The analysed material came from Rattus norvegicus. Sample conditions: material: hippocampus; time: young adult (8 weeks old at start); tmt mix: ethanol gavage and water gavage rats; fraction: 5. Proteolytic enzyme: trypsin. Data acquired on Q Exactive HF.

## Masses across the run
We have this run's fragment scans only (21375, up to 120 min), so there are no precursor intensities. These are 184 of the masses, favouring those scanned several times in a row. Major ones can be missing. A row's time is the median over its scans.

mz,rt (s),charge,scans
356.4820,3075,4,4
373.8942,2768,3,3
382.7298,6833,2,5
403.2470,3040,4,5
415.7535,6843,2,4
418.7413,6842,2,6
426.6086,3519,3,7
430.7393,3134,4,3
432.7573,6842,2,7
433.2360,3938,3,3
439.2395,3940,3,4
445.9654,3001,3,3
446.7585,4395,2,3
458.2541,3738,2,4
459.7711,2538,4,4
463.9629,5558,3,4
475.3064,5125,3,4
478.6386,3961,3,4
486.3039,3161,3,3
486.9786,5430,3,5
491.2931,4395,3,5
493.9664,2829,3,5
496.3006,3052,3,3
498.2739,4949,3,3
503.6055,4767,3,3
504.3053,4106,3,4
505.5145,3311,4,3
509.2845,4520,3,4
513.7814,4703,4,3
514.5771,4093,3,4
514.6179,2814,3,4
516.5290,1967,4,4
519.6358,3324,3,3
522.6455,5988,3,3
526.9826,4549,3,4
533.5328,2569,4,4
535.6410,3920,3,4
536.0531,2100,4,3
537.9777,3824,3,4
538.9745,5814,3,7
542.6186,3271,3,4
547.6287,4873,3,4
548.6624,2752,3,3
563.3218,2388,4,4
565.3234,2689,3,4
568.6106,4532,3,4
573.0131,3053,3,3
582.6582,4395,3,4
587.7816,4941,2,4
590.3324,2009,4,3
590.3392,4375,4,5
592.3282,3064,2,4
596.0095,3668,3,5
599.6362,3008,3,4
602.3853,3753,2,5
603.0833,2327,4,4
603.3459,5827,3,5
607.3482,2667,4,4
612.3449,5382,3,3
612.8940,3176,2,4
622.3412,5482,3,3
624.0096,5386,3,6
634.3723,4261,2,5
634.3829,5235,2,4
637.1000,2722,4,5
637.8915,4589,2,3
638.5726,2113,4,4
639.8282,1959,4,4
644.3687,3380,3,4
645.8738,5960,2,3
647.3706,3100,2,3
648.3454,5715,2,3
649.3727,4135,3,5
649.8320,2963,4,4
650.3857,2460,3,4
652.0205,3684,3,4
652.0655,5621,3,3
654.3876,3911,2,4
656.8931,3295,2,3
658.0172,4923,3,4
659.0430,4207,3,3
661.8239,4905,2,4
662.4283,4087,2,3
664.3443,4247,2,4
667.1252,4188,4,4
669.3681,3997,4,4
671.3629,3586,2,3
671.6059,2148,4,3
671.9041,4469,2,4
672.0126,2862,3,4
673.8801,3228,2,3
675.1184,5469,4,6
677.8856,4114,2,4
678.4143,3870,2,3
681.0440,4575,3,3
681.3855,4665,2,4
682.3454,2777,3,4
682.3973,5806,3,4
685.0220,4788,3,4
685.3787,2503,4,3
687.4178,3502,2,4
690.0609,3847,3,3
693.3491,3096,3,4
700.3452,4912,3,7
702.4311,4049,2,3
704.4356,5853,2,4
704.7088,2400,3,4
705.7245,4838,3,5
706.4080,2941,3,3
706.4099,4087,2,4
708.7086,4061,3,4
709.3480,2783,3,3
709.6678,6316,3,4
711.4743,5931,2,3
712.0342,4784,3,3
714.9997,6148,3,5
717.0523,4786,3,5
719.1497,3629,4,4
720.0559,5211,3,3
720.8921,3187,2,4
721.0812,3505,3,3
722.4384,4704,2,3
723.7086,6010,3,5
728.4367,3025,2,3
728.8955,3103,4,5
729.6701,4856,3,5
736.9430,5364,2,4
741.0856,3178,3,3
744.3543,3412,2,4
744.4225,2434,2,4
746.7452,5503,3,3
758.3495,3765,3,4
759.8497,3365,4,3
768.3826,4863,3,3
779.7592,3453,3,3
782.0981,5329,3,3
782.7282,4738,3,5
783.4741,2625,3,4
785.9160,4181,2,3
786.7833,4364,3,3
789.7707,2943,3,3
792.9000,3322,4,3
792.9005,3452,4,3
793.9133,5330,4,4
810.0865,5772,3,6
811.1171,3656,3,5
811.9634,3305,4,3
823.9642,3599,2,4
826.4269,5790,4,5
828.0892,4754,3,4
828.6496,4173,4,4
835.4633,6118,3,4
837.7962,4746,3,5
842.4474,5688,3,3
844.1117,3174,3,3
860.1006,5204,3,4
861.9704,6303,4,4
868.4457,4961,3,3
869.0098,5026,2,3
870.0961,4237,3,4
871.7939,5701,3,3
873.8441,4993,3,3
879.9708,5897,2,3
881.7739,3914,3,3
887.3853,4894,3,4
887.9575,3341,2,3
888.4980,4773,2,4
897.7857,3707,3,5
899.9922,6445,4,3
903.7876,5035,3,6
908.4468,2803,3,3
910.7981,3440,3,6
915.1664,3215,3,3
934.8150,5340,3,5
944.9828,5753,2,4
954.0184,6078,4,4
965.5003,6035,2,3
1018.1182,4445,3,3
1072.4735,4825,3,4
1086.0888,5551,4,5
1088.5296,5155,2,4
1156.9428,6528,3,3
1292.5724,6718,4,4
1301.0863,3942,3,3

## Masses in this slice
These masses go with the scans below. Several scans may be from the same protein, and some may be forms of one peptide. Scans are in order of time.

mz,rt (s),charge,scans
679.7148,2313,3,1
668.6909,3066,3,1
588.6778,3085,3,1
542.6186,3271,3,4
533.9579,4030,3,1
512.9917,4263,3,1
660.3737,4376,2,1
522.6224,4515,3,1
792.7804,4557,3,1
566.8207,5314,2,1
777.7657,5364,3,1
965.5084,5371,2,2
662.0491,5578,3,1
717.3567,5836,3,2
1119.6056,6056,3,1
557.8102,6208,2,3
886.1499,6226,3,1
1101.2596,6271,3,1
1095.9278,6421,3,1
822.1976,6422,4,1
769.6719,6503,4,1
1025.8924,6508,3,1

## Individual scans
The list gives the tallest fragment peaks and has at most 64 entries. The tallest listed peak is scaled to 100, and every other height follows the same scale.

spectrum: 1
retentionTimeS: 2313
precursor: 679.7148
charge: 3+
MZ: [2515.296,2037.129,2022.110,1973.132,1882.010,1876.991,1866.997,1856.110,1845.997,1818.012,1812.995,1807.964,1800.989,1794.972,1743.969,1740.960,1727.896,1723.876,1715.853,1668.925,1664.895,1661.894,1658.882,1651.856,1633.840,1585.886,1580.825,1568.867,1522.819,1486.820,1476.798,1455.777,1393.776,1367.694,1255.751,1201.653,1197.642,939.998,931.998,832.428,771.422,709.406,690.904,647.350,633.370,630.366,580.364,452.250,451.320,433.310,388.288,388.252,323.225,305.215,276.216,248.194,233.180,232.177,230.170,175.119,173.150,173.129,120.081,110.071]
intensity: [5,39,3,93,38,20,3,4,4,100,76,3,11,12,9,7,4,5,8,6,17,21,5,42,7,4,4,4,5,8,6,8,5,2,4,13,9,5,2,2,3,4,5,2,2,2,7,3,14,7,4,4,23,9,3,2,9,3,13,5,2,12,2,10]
Fragment annotation:
451.320 → y1
580.364 → y2
709.406 → y3
1255.751 → y5
1486.820 → y7
1585.886 → y8
452.250 → b1
433.310 → y1-H2O
1568.867 → y8-NH3
647.350 → b3-CH4SO
832.428 → b5-CH4SO
1393.776 → b7-CH4SO
1522.819 → b8-CH4SO
2037.129 → prec
305.215 → whole tag
Possible identities:
  (tmtpro)-M(ox)VC(cam)ANK(tmtpro)EEK(tmtpro) (probable)

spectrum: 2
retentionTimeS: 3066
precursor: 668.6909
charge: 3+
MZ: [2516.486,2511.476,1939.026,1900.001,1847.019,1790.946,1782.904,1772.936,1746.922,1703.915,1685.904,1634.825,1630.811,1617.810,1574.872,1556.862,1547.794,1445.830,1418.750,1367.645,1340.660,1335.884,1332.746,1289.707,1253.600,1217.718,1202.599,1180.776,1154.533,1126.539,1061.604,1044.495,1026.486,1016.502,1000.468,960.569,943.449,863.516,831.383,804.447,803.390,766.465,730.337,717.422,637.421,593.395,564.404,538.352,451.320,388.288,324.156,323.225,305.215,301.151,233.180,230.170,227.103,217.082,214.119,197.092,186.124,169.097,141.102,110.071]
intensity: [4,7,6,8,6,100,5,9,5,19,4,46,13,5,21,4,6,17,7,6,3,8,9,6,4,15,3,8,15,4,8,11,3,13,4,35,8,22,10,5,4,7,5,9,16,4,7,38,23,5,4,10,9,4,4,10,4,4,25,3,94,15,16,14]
Fragment annotation:
451.320 → y1
538.352 → y2
637.421 → y3
766.465 → y4
863.516 → y5
960.569 → y6
1217.718 → y8
1332.746 → y9
1445.830 → y10
1574.872 → y11
1703.915 → y12
1790.946 → y13
214.119 → b2
301.151 → b3
943.449 → b8
1044.495 → b9
1367.645 → b12
1556.862 → y11-H2O
1685.904 → y12-H2O
1772.936 → y13-H2O
197.092 → b2-NH3
1026.486 → b9-H2O
186.124 → a2
1016.502 → a9
217.082 → int. SE
227.103 → int. PE
324.156 → int. PPE
305.215 → whole tag
Possible identities:
  NVSEELDRTPPEVSK(tmtpro) (confident)

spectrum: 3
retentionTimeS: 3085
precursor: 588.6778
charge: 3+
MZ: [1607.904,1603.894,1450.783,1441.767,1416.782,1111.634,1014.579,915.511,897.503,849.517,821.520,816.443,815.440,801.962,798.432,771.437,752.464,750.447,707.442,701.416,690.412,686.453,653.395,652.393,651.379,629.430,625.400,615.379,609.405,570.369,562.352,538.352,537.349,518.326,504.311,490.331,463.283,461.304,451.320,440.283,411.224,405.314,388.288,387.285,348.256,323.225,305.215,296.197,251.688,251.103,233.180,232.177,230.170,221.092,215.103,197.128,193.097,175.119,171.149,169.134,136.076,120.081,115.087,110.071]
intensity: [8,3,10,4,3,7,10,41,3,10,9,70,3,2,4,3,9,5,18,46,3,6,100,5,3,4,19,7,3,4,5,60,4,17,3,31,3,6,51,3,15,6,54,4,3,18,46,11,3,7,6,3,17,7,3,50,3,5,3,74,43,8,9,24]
Fragment annotation:
451.320 → y1
538.352 → y2
701.416 → y3
816.443 → y4
915.511 → y5
1014.579 → y6
1111.634 → y7
221.092 → b2
653.395 → b3
750.447 → b4
849.517 → b5
798.432 → y4-H2O
897.503 → y5-H2O
193.097 → a2
625.400 → a3
821.520 → a5
169.134 → int. PV-CO
197.128 → int. PV
215.103 → int. VD
251.103 → int. YS
296.197 → int. PVV
411.224 → int. PVVD
490.331 → int. GK(tmtpro)
629.430 → int. K(tmtpro)PV
686.453 → int. GK(tmtpro)PV
136.076 → Imm-Y
305.215 → whole tag
Possible identities:
  YGK(tmtpro)PVVDYSK(tmtpro) (confident)

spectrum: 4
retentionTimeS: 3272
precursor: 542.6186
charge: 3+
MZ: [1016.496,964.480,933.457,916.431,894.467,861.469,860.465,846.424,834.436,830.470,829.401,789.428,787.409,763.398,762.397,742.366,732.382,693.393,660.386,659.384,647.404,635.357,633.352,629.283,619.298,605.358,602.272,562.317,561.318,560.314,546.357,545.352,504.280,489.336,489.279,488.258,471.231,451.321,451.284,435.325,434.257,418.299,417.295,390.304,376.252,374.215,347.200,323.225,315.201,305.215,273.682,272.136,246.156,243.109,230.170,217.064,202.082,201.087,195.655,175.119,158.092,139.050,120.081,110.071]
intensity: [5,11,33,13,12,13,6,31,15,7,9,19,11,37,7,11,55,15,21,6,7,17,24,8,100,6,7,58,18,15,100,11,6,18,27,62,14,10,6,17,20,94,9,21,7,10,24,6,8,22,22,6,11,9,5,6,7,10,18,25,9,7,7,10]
Fragment annotation:
175.119 → y1
246.156 → y2
374.215 → y3
488.258 → y4
619.298 → y5
732.382 → y6
846.424 → y7
933.457 → y8
418.299 → b1
546.357 → b2
693.393 → b3
894.467 → b5
158.092 → y1-NH3
471.231 → y4-NH3
602.272 → y5-NH3
829.401 → y7-NH3
916.431 → y8-NH3
1016.496 → y9-CH4SO
763.398 → b4-NH3
830.470 → b5-CH4SO
390.304 → a1
202.082 → int. SN
243.109 → int. NQ
305.215 → whole tag
Possible identities:
  (tmtpro)-IQM(ox)SNLMNQAR (confident)

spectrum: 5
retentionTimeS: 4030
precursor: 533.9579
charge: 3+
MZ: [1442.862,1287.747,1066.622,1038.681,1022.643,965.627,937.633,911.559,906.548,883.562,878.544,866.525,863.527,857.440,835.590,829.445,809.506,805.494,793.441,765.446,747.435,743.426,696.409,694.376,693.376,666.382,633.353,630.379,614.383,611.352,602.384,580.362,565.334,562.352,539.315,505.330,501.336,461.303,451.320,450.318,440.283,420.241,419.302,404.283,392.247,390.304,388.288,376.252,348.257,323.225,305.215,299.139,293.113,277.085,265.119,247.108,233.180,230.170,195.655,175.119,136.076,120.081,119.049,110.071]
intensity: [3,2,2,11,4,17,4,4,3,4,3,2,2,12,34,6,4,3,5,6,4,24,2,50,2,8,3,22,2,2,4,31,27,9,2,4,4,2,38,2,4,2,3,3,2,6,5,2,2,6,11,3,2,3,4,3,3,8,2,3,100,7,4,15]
Fragment annotation:
451.320 → y1
580.362 → y2
743.426 → y3
565.334 → b2
694.376 → b3
857.440 → b4
562.352 → y2-H2O
501.336 → b2-CH4SO
630.379 → b3-CH4SO
793.441 → b4-CH4SO
390.304 → a1
666.382 → a3
829.445 → a4
265.119 → int. EY-CO
277.085 → int. M(ox)E
293.113 → int. EY
136.076 → Imm-Y
305.215 → whole tag
Possible identities:
  (tmtpro)-IM(ox)EYYEK(tmtpro) (confident)

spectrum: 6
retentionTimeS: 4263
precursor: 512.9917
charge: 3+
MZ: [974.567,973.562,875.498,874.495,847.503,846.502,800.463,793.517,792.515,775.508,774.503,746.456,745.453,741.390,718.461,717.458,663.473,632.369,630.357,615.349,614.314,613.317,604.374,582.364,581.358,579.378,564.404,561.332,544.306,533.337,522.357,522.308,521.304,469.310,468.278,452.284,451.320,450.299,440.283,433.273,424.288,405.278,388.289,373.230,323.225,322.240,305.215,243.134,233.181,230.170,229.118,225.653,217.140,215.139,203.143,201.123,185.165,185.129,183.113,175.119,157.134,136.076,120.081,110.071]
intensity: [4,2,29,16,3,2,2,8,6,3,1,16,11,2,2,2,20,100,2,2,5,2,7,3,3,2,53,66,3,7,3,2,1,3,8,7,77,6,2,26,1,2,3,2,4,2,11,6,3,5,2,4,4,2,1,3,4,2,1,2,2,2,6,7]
Fragment annotation:
451.320 → y1
564.404 → y2
663.473 → y3
792.515 → y4
433.273 → b1
561.332 → b2
632.369 → b3
745.453 → b4
874.495 → b5
973.562 → b6
774.503 → y4-H2O
544.306 → b2-NH3
615.349 → b3-NH3
405.278 → a1
533.337 → a2
604.374 → a3
717.458 → a4
846.502 → a5
157.134 → int. AL-CO
185.129 → int. AL
201.123 → int. EV-CO
215.139 → int. LE-CO
229.118 → int. EV
243.134 → int. LE
305.215 → whole tag
Possible identities:
  (tmtpro)-QQALEVIK(tmtpro) (confident)

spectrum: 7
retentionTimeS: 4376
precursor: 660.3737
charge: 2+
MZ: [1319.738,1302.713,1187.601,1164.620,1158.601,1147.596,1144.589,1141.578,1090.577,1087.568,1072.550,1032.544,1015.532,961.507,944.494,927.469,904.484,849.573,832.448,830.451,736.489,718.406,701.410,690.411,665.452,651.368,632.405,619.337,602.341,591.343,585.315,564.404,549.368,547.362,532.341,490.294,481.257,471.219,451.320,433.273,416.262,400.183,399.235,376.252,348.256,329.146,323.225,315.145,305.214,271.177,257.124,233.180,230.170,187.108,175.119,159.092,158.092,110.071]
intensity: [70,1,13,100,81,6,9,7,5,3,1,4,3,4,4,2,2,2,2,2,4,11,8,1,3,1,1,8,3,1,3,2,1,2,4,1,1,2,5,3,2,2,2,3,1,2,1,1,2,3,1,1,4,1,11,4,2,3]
Fragment annotation:
175.119 → y1
416.262 → y4
602.341 → y5
701.410 → y6
830.451 → y7
944.494 → y8
376.252 → b1
490.294 → b2
619.337 → b3
718.406 → b4
904.484 → b5
961.507 → b6
1032.544 → b7
158.092 → y1-NH3
271.177 → y2-NH3
399.235 → y4-NH3
585.315 → y5-NH3
927.469 → y8-NH3
348.256 → a1
591.343 → a3
690.411 → a4
651.368 → prec-H2O++
1319.738 → prec
159.092 → Imm-W
305.214 → whole tag
Possible identities:
  (tmtpro)-ANEVWGALR (confident)

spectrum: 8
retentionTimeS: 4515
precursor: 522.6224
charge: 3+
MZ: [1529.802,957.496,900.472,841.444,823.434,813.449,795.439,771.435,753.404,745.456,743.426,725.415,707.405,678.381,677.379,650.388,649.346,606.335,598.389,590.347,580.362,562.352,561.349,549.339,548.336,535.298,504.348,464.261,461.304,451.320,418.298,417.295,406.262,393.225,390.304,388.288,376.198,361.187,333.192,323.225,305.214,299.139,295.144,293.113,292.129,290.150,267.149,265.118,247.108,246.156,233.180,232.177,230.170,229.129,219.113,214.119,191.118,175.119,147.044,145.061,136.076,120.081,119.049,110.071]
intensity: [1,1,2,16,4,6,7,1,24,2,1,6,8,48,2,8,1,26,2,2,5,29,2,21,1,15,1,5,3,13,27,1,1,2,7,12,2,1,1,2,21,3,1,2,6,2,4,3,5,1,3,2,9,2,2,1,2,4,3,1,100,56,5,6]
Fragment annotation:
451.320 → y1
562.352 → y2
725.415 → y3
418.298 → b1
549.339 → b2
678.381 → b3
841.444 → b4
707.405 → y3-H2O
823.434 → b4-H2O
390.304 → a1
650.388 → a3
813.449 → a4
265.118 → int. EY-CO
293.113 → int. EY
136.076 → Imm-Y
305.214 → whole tag
Possible identities:
  (tmtpro)-IMEYYE(-h2o)K(tmtpro) (likely)

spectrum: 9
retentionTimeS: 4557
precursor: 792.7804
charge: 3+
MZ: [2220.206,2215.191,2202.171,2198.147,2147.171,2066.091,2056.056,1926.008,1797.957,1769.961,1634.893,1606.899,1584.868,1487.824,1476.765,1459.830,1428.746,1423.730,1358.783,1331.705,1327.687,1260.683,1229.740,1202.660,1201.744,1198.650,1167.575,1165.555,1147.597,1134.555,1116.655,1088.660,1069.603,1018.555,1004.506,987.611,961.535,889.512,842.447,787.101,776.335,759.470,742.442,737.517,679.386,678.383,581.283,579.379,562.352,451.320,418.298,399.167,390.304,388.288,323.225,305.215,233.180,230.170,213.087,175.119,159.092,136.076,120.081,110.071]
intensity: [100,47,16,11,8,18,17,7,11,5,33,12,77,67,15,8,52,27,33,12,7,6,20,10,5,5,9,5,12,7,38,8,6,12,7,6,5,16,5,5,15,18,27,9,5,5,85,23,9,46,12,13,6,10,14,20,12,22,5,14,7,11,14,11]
Fragment annotation:
451.320 → y1
579.379 → y2
742.442 → y3
889.512 → y4
1018.555 → y5
1147.597 → y6
1260.683 → y7
1476.765 → y9
737.517 → b1
987.611 → b3
1116.655 → b4
1229.740 → b5
1358.783 → b6
1487.824 → b7
1634.893 → b8
1797.957 → b9
1926.008 → b10
562.352 → y2-NH3
1088.660 → a4
1201.744 → a5
1459.830 → a7
1606.899 → a8
1769.961 → a9
787.101 → prec-NH3+++
120.081 → Imm-F
136.076 → Imm-Y
305.215 → whole tag
Possible identities:
  (tmtpro)-K(tmtpro)YSEIEEFYQK(tmtpro) (confident)

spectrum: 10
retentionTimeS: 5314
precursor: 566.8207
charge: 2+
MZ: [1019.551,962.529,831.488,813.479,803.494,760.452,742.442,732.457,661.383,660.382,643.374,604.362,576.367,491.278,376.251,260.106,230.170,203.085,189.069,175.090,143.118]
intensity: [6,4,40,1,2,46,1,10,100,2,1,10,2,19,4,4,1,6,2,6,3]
Fragment annotation: nothing assigned
Possible identities: unknown

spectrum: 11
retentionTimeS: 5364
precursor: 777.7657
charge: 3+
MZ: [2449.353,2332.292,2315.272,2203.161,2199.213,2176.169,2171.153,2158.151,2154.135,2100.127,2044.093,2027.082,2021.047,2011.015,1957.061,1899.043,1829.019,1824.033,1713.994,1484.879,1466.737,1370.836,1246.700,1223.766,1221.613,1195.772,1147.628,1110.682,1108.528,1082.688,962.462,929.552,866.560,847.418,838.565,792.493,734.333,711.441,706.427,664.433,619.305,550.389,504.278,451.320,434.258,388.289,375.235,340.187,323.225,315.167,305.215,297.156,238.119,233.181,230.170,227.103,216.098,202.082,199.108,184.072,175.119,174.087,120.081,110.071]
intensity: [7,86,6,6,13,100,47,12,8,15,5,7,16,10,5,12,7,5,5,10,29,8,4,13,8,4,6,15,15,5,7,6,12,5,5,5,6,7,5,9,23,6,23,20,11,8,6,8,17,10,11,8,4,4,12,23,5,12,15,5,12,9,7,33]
Fragment annotation:
175.119 → y1
375.235 → y3
504.278 → y4
619.305 → y5
734.333 → y6
847.418 → y7
1108.528 → y9
1221.613 → y10
434.258 → b1
866.560 → b2
1110.682 → b4
1223.766 → b5
1370.836 → b6
1484.879 → b7
1957.061 → b11
2044.093 → b12
2027.082 → b12-NH3
838.565 → a2
1082.688 → a4
1195.772 → a5
120.081 → Imm-F
305.215 → whole tag
Possible identities:
  (tmtpro)-EK(tmtpro)PFLFNLDDESIR (confident)

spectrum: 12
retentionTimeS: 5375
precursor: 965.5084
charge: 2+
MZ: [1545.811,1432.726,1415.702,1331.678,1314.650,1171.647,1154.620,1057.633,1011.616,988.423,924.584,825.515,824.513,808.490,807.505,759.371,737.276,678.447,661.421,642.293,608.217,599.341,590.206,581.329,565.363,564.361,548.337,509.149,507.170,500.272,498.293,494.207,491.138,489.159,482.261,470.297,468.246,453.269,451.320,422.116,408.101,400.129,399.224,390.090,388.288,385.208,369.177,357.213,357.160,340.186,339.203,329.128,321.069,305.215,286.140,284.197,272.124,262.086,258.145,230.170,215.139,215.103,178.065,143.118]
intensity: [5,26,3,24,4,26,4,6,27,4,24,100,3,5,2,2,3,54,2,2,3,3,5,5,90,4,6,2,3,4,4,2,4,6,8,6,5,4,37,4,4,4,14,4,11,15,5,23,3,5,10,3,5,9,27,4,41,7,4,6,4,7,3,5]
Fragment annotation:
451.320 → y1
565.363 → y2
678.447 → y3
825.515 → y4
924.584 → y5
1011.616 → y6
1171.647 → y7
1331.678 → y8
1432.726 → y9
1545.811 → y10
215.103 → b2
272.124 → b3
385.208 → b4
498.293 → b5
599.341 → b6
759.371 → b7
548.337 → y2-NH3
661.421 → y3-NH3
807.505 → y4-H2O
808.490 → y4-NH3
1154.620 → y7-NH3
1314.650 → y8-NH3
1415.702 → y9-NH3
581.329 → b6-H2O
988.423 → b9-H2O
357.213 → a4
470.297 → a5
215.139 → int. LT
262.086 → int. TC(cam)
284.197 → int. GLL
286.140 → int. DGL
321.069 → int. C(cam)C(cam)
390.090 → int. C(cam)C(cam)S-H2O
399.224 → int. DGLL
408.101 → int. C(cam)C(cam)S
422.116 → int. TC(cam)C(cam)
494.207 → int. C(cam)SVF
507.170 → int. C(cam)C(cam)SV
509.149 → int. TC(cam)C(cam)S
305.215 → whole tag
Possible identities:
  VDGLLTC(cam)C(cam)SVFINK(tmtpro) (confident)

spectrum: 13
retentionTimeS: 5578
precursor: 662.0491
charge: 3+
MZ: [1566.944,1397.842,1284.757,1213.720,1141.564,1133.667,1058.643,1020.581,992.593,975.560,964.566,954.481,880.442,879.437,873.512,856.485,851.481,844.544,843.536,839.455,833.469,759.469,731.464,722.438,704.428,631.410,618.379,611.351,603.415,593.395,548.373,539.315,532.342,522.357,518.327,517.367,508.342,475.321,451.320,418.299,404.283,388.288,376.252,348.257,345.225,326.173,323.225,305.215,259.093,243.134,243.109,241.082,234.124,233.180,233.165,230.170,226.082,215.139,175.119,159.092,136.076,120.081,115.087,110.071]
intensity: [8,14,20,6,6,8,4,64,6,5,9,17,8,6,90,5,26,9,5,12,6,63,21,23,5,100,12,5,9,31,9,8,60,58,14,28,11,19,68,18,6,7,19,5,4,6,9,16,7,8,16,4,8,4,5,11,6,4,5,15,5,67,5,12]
Fragment annotation:
451.320 → y1
522.357 → y2
593.395 → y3
722.438 → y4
851.481 → y5
964.566 → y6
376.252 → b1
475.321 → b2
532.342 → b3
631.410 → b4
759.469 → b5
873.512 → b6
1020.581 → b7
1133.667 → b8
704.428 → y4-H2O
833.469 → y5-H2O
856.485 → b6-NH3
348.257 → a1
603.415 → a4
992.593 → a7
215.139 → int. LE-CO
241.082 → int. EE-H2O
243.109 → int. QN
243.134 → int. LE
259.093 → int. EE
120.081 → Imm-F
305.215 → whole tag
Possible identities:
  (tmtpro)-AVGVQNFLEEAAK(tmtpro) (confident)

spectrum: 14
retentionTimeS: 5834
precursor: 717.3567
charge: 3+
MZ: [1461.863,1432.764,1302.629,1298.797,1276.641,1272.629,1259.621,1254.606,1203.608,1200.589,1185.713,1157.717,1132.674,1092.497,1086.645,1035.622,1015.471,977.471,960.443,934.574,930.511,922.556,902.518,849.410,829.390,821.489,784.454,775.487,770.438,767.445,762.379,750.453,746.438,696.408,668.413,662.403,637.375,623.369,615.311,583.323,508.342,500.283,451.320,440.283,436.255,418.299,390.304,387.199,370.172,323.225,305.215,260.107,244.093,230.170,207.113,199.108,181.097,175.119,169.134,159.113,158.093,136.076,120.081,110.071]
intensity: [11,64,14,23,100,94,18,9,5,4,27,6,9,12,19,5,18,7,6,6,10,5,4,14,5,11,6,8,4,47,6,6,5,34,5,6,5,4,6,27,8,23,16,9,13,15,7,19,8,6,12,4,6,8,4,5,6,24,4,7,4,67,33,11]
Fragment annotation:
175.119 → y1
387.199 → y3
500.283 → y4
615.311 → y5
762.379 → y6
849.410 → y7
977.471 → y8
1092.497 → y9
436.255 → b1
583.323 → b2
696.408 → b3
767.445 → b4
930.511 → b5
158.093 → y1-NH3
370.172 → y3-NH3
960.443 → y8-NH3
668.413 → a3
902.518 → a5
120.081 → Imm-F
136.076 → Imm-Y
305.215 → whole tag
Possible identities:
  (tmtpro)-MFLAYQDQSFDIPDR (confident)

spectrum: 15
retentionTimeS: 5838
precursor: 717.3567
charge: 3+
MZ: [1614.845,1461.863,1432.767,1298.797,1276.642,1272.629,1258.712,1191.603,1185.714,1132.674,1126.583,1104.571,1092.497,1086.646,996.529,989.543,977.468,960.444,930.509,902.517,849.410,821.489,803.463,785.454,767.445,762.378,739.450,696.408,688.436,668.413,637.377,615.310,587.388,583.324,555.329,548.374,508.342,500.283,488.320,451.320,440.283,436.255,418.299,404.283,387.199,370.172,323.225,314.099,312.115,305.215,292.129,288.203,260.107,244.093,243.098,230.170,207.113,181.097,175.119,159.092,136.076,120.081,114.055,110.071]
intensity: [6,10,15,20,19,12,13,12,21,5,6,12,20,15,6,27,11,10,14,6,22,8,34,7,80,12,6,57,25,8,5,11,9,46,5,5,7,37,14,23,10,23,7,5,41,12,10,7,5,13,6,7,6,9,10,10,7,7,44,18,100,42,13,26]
The same precursor as scan 14 and at about the same time. Shared peaks include scan 14's y1, y3, y4, y5, y6, y7, y8 and y9.
Fragment annotation:
175.119 → y1
387.199 → y3
500.283 → y4
615.310 → y5
762.378 → y6
849.410 → y7
977.468 → y8
1092.497 → y9
436.255 → b1
583.324 → b2
696.408 → b3
767.445 → b4
930.509 → b5
370.172 → y3-NH3
960.444 → y8-NH3
555.329 → a2
668.413 → a3
739.450 → a4
902.517 → a5
244.093 → int. QD
292.129 → int. YQ
120.081 → Imm-F
136.076 → Imm-Y
305.215 → whole tag
Possible identities:
  (tmtpro)-MFLAYQDQSFDIPDR (confident)

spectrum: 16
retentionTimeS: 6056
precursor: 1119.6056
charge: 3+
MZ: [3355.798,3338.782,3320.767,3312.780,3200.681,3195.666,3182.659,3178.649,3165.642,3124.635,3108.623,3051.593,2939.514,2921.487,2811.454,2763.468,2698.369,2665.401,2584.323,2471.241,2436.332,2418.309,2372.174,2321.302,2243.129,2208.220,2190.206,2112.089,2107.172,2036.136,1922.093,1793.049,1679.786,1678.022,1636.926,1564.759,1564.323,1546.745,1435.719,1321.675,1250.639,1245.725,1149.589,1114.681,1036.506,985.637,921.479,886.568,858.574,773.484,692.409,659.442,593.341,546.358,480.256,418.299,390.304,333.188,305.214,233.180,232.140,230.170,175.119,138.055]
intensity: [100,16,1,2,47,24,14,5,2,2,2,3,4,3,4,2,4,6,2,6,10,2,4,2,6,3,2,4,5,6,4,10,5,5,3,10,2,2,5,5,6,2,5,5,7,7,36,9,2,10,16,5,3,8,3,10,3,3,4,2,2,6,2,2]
Fragment annotation:
175.119 → y1
232.140 → y2
333.188 → y3
480.256 → y4
593.341 → y5
692.409 → y6
921.479 → y9
1036.506 → y10
1149.589 → y11
1250.639 → y12
1321.675 → y13
1435.719 → y14
1564.759 → y15
1679.786 → y16
2112.089 → y17
2243.129 → y18
2372.174 → y19
2471.241 → y20
2584.323 → y21
2698.369 → y22
2811.454 → y23
2939.514 → y24
418.299 → b1
546.358 → b2
659.442 → b3
773.484 → b4
886.568 → b5
985.637 → b6
1114.681 → b7
1245.725 → b8
1678.022 → b9
1793.049 → b10
1922.093 → b11
2036.136 → b12
2107.172 → b13
2208.220 → b14
2321.302 → b15
2436.332 → b16
2665.401 → b19
1546.745 → y15-H2O
2921.487 → y24-H2O
2190.206 → b14-H2O
2418.309 → b16-H2O
3108.623 → b23-NH3
3165.642 → b24-NH3
390.304 → a1
858.574 → a5
305.214 → whole tag
Possible identities:
  (tmtpro)-LQLNIVEMK(tmtpro)DENATLDGGDVLFTGR (confident)

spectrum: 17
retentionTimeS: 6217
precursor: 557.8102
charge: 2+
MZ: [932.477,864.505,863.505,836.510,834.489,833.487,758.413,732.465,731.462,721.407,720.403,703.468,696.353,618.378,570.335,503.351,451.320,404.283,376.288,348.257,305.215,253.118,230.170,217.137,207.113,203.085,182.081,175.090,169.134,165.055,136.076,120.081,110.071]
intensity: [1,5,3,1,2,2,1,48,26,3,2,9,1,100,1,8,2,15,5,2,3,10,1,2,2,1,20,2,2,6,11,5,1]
Fragment annotation: nothing assigned
Possible identities: no peptide assigned

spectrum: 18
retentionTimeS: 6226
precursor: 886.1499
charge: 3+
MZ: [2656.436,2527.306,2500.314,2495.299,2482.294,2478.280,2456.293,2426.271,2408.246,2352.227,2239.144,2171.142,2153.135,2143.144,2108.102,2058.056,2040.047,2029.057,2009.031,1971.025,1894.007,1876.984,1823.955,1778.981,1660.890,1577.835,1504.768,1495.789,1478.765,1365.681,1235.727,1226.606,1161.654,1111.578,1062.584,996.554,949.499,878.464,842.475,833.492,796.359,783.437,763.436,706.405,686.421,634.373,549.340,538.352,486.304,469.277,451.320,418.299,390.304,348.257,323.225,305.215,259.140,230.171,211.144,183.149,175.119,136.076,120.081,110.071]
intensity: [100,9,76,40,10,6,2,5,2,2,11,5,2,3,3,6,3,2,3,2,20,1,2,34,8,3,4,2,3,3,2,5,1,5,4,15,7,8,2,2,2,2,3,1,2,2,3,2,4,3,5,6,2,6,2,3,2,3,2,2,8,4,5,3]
Fragment annotation:
175.119 → y1
486.304 → y4
686.421 → y6
833.492 → y7
996.554 → y8
1111.578 → y9
1226.606 → y10
1495.789 → y12
1778.981 → y15
1894.007 → y16
2009.031 → y17
2108.102 → y18
2239.144 → y19
418.299 → b1
549.340 → b2
763.436 → b4
878.464 → b5
949.499 → b6
1062.584 → b7
1161.654 → b8
1660.890 → b12
1823.955 → b13
1971.025 → b14
2058.056 → b15
2171.142 → b16
259.140 → y2-NH3
469.277 → y4-NH3
1365.681 → y11-NH3
1478.765 → y12-NH3
1577.835 → y13-NH3
1876.984 → y16-NH3
2040.047 → b15-H2O
2153.135 → b16-H2O
390.304 → a1
2143.144 → a16
2656.436 → prec
183.149 → int. LP-CO
211.144 → int. LP
120.081 → Imm-F
136.076 → Imm-Y
305.215 → whole tag
Possible identities:
  (tmtpro)-IMVDDAIVIRDDYFSLPITR (confident)

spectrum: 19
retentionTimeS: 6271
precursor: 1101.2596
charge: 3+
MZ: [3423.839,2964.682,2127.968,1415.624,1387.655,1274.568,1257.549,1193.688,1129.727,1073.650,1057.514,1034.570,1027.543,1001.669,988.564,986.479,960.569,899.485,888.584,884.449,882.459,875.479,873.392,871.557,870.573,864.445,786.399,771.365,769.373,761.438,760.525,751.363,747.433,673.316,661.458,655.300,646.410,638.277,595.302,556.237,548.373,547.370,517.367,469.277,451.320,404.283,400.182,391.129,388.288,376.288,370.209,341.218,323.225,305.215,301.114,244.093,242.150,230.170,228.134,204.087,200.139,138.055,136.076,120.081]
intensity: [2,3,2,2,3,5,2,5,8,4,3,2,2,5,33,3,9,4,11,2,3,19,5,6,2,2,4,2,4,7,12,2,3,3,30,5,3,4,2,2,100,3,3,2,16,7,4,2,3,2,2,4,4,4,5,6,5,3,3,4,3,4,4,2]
Fragment annotation:
451.320 → y1
548.373 → y2
661.458 → y3
760.525 → y4
888.584 → y5
1001.669 → y6
1129.727 → y8
244.093 → b2
301.114 → b3
400.182 → b4
673.316 → b7
786.399 → b8
899.485 → b9
1027.543 → b11
871.557 → y5-NH3
556.237 → b6-H2O
655.300 → b7-H2O
769.373 → b8-NH3
882.459 → b9-NH3
200.139 → int. NI-CO
228.134 → int. NI
242.150 → int. QL
341.218 → int. IQV
370.209 → int. GAIQ
391.129 → int. M(ox)EN
305.215 → whole tag
Possible identities:
  NEGVSSVLLGASNAEQLM(ox)ENIGAIQVLPK(tmtpro) (confident)

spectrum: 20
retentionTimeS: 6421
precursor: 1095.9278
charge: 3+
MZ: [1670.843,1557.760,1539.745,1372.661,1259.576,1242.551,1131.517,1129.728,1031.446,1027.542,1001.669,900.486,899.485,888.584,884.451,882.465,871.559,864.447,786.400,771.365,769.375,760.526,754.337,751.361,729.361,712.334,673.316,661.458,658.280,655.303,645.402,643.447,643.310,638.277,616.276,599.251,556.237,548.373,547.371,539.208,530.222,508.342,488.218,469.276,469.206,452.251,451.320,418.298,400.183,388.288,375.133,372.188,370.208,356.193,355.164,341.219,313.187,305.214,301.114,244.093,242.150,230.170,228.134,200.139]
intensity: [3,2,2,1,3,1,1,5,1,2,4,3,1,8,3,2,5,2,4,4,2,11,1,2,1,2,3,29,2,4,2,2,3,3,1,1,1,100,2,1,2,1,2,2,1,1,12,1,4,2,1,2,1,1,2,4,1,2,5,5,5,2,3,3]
Relative to scan 19, this peptide measures about 16.00 Da lighter. Recurring here: scan 19's b11, y1, y2, y3, y4, y5, y6 and y8.
Fragment annotation:
451.320 → y1
548.373 → y2
661.458 → y3
760.526 → y4
888.584 → y5
1001.669 → y6
1129.728 → y8
244.093 → b2
301.114 → b3
400.183 → b4
673.316 → b7
786.400 → b8
899.485 → b9
1027.542 → b11
643.447 → y3-H2O
871.559 → y5-NH3
469.206 → b5-H2O
556.237 → b6-H2O
655.303 → b7-H2O
769.375 → b8-NH3
882.465 → b9-NH3
372.188 → a4
200.139 → int. NI-CO
228.134 → int. NI
242.150 → int. QL
313.187 → int. AIQ
341.219 → int. IQV
356.193 → int. NIGA
370.208 → int. GAIQ
375.133 → int. MEN
488.218 → int. LMEN
305.214 → whole tag
Possible identities:
  NEGVSSVLLGASNAEQLMENIGAIQVLPK(tmtpro) (confident)

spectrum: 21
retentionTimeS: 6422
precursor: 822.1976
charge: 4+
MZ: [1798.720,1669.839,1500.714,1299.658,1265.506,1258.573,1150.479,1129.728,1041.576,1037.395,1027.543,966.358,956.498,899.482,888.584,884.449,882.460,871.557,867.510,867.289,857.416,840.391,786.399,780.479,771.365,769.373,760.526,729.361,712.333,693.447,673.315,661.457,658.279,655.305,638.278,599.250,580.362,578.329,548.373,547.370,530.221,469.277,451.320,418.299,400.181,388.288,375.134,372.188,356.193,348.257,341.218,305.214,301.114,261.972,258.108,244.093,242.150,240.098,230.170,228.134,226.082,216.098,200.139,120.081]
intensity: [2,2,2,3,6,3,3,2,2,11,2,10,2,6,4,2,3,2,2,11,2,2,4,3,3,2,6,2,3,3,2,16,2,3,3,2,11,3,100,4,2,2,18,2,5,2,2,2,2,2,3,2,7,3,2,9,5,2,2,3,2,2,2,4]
Same neutral mass as scan 20, in a different charge state and at about the same time. The peaks in common include scan 20's b9, b11, y1, y2, y3, y4, y5 and y8.
Fragment annotation:
451.320 → y1
548.373 → y2
661.457 → y3
760.526 → y4
888.584 → y5
1129.728 → y8
244.093 → b2
301.114 → b3
400.181 → b4
673.315 → b7
786.399 → b8
899.482 → b9
956.498 → b10
1027.543 → b11
1299.658 → b14
1669.839 → b17
871.557 → y5-NH3
226.082 → b2-H2O
655.305 → b7-H2O
769.373 → b8-NH3
882.460 → b9-NH3
216.098 → a2
372.188 → a4
200.139 → int. NI-CO
228.134 → int. NI
240.098 → int. EQ-H2O
242.150 → int. QL
258.108 → int. EQ
341.218 → int. IQV
356.193 → int. NIGA
375.134 → int. MEN
305.214 → whole tag
Possible identities:
  NEGVSSVLLGASNAEQLMENIGAIQVLPK(tmtpro) (confident)

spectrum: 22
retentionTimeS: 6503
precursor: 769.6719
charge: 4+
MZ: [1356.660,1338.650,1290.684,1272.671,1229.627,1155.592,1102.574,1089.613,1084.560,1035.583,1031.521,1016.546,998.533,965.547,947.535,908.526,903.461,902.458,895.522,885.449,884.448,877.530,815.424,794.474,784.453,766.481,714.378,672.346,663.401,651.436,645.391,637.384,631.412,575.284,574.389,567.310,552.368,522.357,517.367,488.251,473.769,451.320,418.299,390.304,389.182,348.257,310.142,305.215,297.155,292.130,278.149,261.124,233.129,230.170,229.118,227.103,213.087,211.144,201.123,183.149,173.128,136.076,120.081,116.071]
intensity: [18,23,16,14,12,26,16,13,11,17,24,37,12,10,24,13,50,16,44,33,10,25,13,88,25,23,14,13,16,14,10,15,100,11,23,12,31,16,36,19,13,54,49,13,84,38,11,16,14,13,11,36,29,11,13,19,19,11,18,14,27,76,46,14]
Fragment annotation:
451.320 → y1
552.368 → y2
651.436 → y3
877.530 → y5
1089.613 → y7
567.310 → b2
714.378 → b3
815.424 → b4
902.458 → b5
1102.574 → b7
884.448 → b5-H2O
1084.560 → b7-H2O
120.081 → Imm-F
305.215 → whole tag
Possible identities:
  (tmtpro)-DFFTSLSSEVELLLTPDPEVTK(tmtpro) (probable)

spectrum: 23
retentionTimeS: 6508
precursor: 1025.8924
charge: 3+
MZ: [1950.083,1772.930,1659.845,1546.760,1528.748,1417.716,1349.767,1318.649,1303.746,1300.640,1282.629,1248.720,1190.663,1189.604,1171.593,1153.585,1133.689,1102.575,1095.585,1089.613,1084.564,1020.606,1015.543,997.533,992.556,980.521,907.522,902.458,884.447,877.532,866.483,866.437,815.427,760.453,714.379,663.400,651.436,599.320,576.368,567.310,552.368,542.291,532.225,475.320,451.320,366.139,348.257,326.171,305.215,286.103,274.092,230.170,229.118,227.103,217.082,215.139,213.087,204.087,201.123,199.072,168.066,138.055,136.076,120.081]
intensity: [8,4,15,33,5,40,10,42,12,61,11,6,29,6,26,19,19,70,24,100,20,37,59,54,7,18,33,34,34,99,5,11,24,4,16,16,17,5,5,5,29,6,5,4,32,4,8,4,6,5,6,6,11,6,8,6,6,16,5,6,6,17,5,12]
Same neutral mass as scan 22, at another charge and at about the same time. The peaks in common include scan 22's b4, b5, b7, y1, y2, y3, y5 and y7.
Fragment annotation:
451.320 → y1
552.368 → y2
651.436 → y3
877.532 → y5
992.556 → y6
1089.613 → y7
1190.663 → y8
1303.746 → y9
567.310 → b2
714.379 → b3
815.427 → b4
902.458 → b5
1015.543 → b6
1102.575 → b7
1189.604 → b8
1318.649 → b9
1417.716 → b10
1546.760 → b11
1659.845 → b12
1772.930 → b13
884.447 → b5-H2O
997.533 → b6-H2O
1084.564 → b7-H2O
1171.593 → b8-H2O
1300.640 → b9-H2O
1528.748 → b11-H2O
199.072 → int. SE-H2O
201.123 → int. SL
213.087 → int. PD
215.139 → int. LT
217.082 → int. SE
227.103 → int. PE
229.118 → int. EV
326.171 → int. PEV
120.081 → Imm-F
305.215 → whole tag
Possible identities:
  (tmtpro)-DFFTSLSSEVELLLTPDPEVTK(tmtpro) (confident)

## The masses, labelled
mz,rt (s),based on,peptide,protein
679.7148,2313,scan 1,(tmtpro)-M(ox)VC(cam)ANK(tmtpro)EEK(tmtpro),Gsr
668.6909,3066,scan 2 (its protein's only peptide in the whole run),NVSEELDRTPPEVSK(tmtpro),Sf3b3 (rests on one peptide)
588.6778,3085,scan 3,YGK(tmtpro)PVVDYSK(tmtpro),Lyst
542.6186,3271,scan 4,(tmtpro)-IQM(ox)SNLMNQAR,Atp6v1e1
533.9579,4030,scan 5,(tmtpro)-IM(ox)EYYEK(tmtpro),Atp6v1e1
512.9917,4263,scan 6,(tmtpro)-QQALEVIK(tmtpro),Sbds
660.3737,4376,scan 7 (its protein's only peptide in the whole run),(tmtpro)-ANEVWGALR,Hexb (rests on one peptide)
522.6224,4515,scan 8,(tmtpro)-IMEYYE(-h2o)K(tmtpro) (uncertain),"Atp6v1e1, if the peptide is right"
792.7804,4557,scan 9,(tmtpro)-K(tmtpro)YSEIEEFYQK(tmtpro),HCLS1-binding protein 3 (A6HAL7)
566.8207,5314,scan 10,unknown,-
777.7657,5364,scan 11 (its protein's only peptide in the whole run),(tmtpro)-EK(tmtpro)PFLFNLDDESIR,Plekha2 (rests on one peptide)
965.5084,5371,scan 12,VDGLLTC(cam)C(cam)SVFINK(tmtpro),Ddah1
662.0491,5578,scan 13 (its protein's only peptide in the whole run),(tmtpro)-AVGVQNFLEEAAK(tmtpro),Pusl1 (rests on one peptide)
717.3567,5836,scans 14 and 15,(tmtpro)-MFLAYQDQSFDIPDR,Lyst
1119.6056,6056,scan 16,(tmtpro)-LQLNIVEMK(tmtpro)DENATLDGGDVLFTGR,Ddah1
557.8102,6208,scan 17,unknown,-
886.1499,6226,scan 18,(tmtpro)-IMVDDAIVIRDDYFSLPITR,Atg2b
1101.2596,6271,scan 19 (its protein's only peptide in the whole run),NEGVSSVLLGASNAEQLM(ox)ENIGAIQVLPK(tmtpro),Kcnab2 (rests on one peptide)
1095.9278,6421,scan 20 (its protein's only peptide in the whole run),NEGVSSVLLGASNAEQLMENIGAIQVLPK(tmtpro),Kcnab2 (rests on one peptide)
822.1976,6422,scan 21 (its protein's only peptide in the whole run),NEGVSSVLLGASNAEQLMENIGAIQVLPK(tmtpro),Kcnab2 (rests on one peptide)
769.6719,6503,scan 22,(tmtpro)-DFFTSLSSEVELLLTPDPEVTK(tmtpro),Atg2b
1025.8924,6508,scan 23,(tmtpro)-DFFTSLSSEVELLLTPDPEVTK(tmtpro),Atg2b

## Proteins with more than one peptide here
- Scans 3, 14 and 15: 2 peptides of Lysosomal-trafficking regulator (Lyst, A0A8I6B436). These scans cover residues 1692-1701 and 3295-3309 of its 3840 residues.
- Scans 4 and 5: 2 peptides of V-type proton ATPase subunit E 1 (Atp6v1e1, Q6PCU2). These scans cover residues 53-59 and 70-80 of its 226 residues. Scan 8 may belong here too.
- Scans 12 and 16: 2 peptides of N(G),N(G)-dimethylarginine dimethylaminohydrolase 1 (Ddah1, O08557). These scans cover residues 112-136 and 268-281 of its 285 residues.
- Scans 18, 22 and 23: 2 peptides of Autophagy related 2B (Atg2b, F1MAF8). These scans cover residues 1511-1530 and 1720-1741 of its 2076 residues.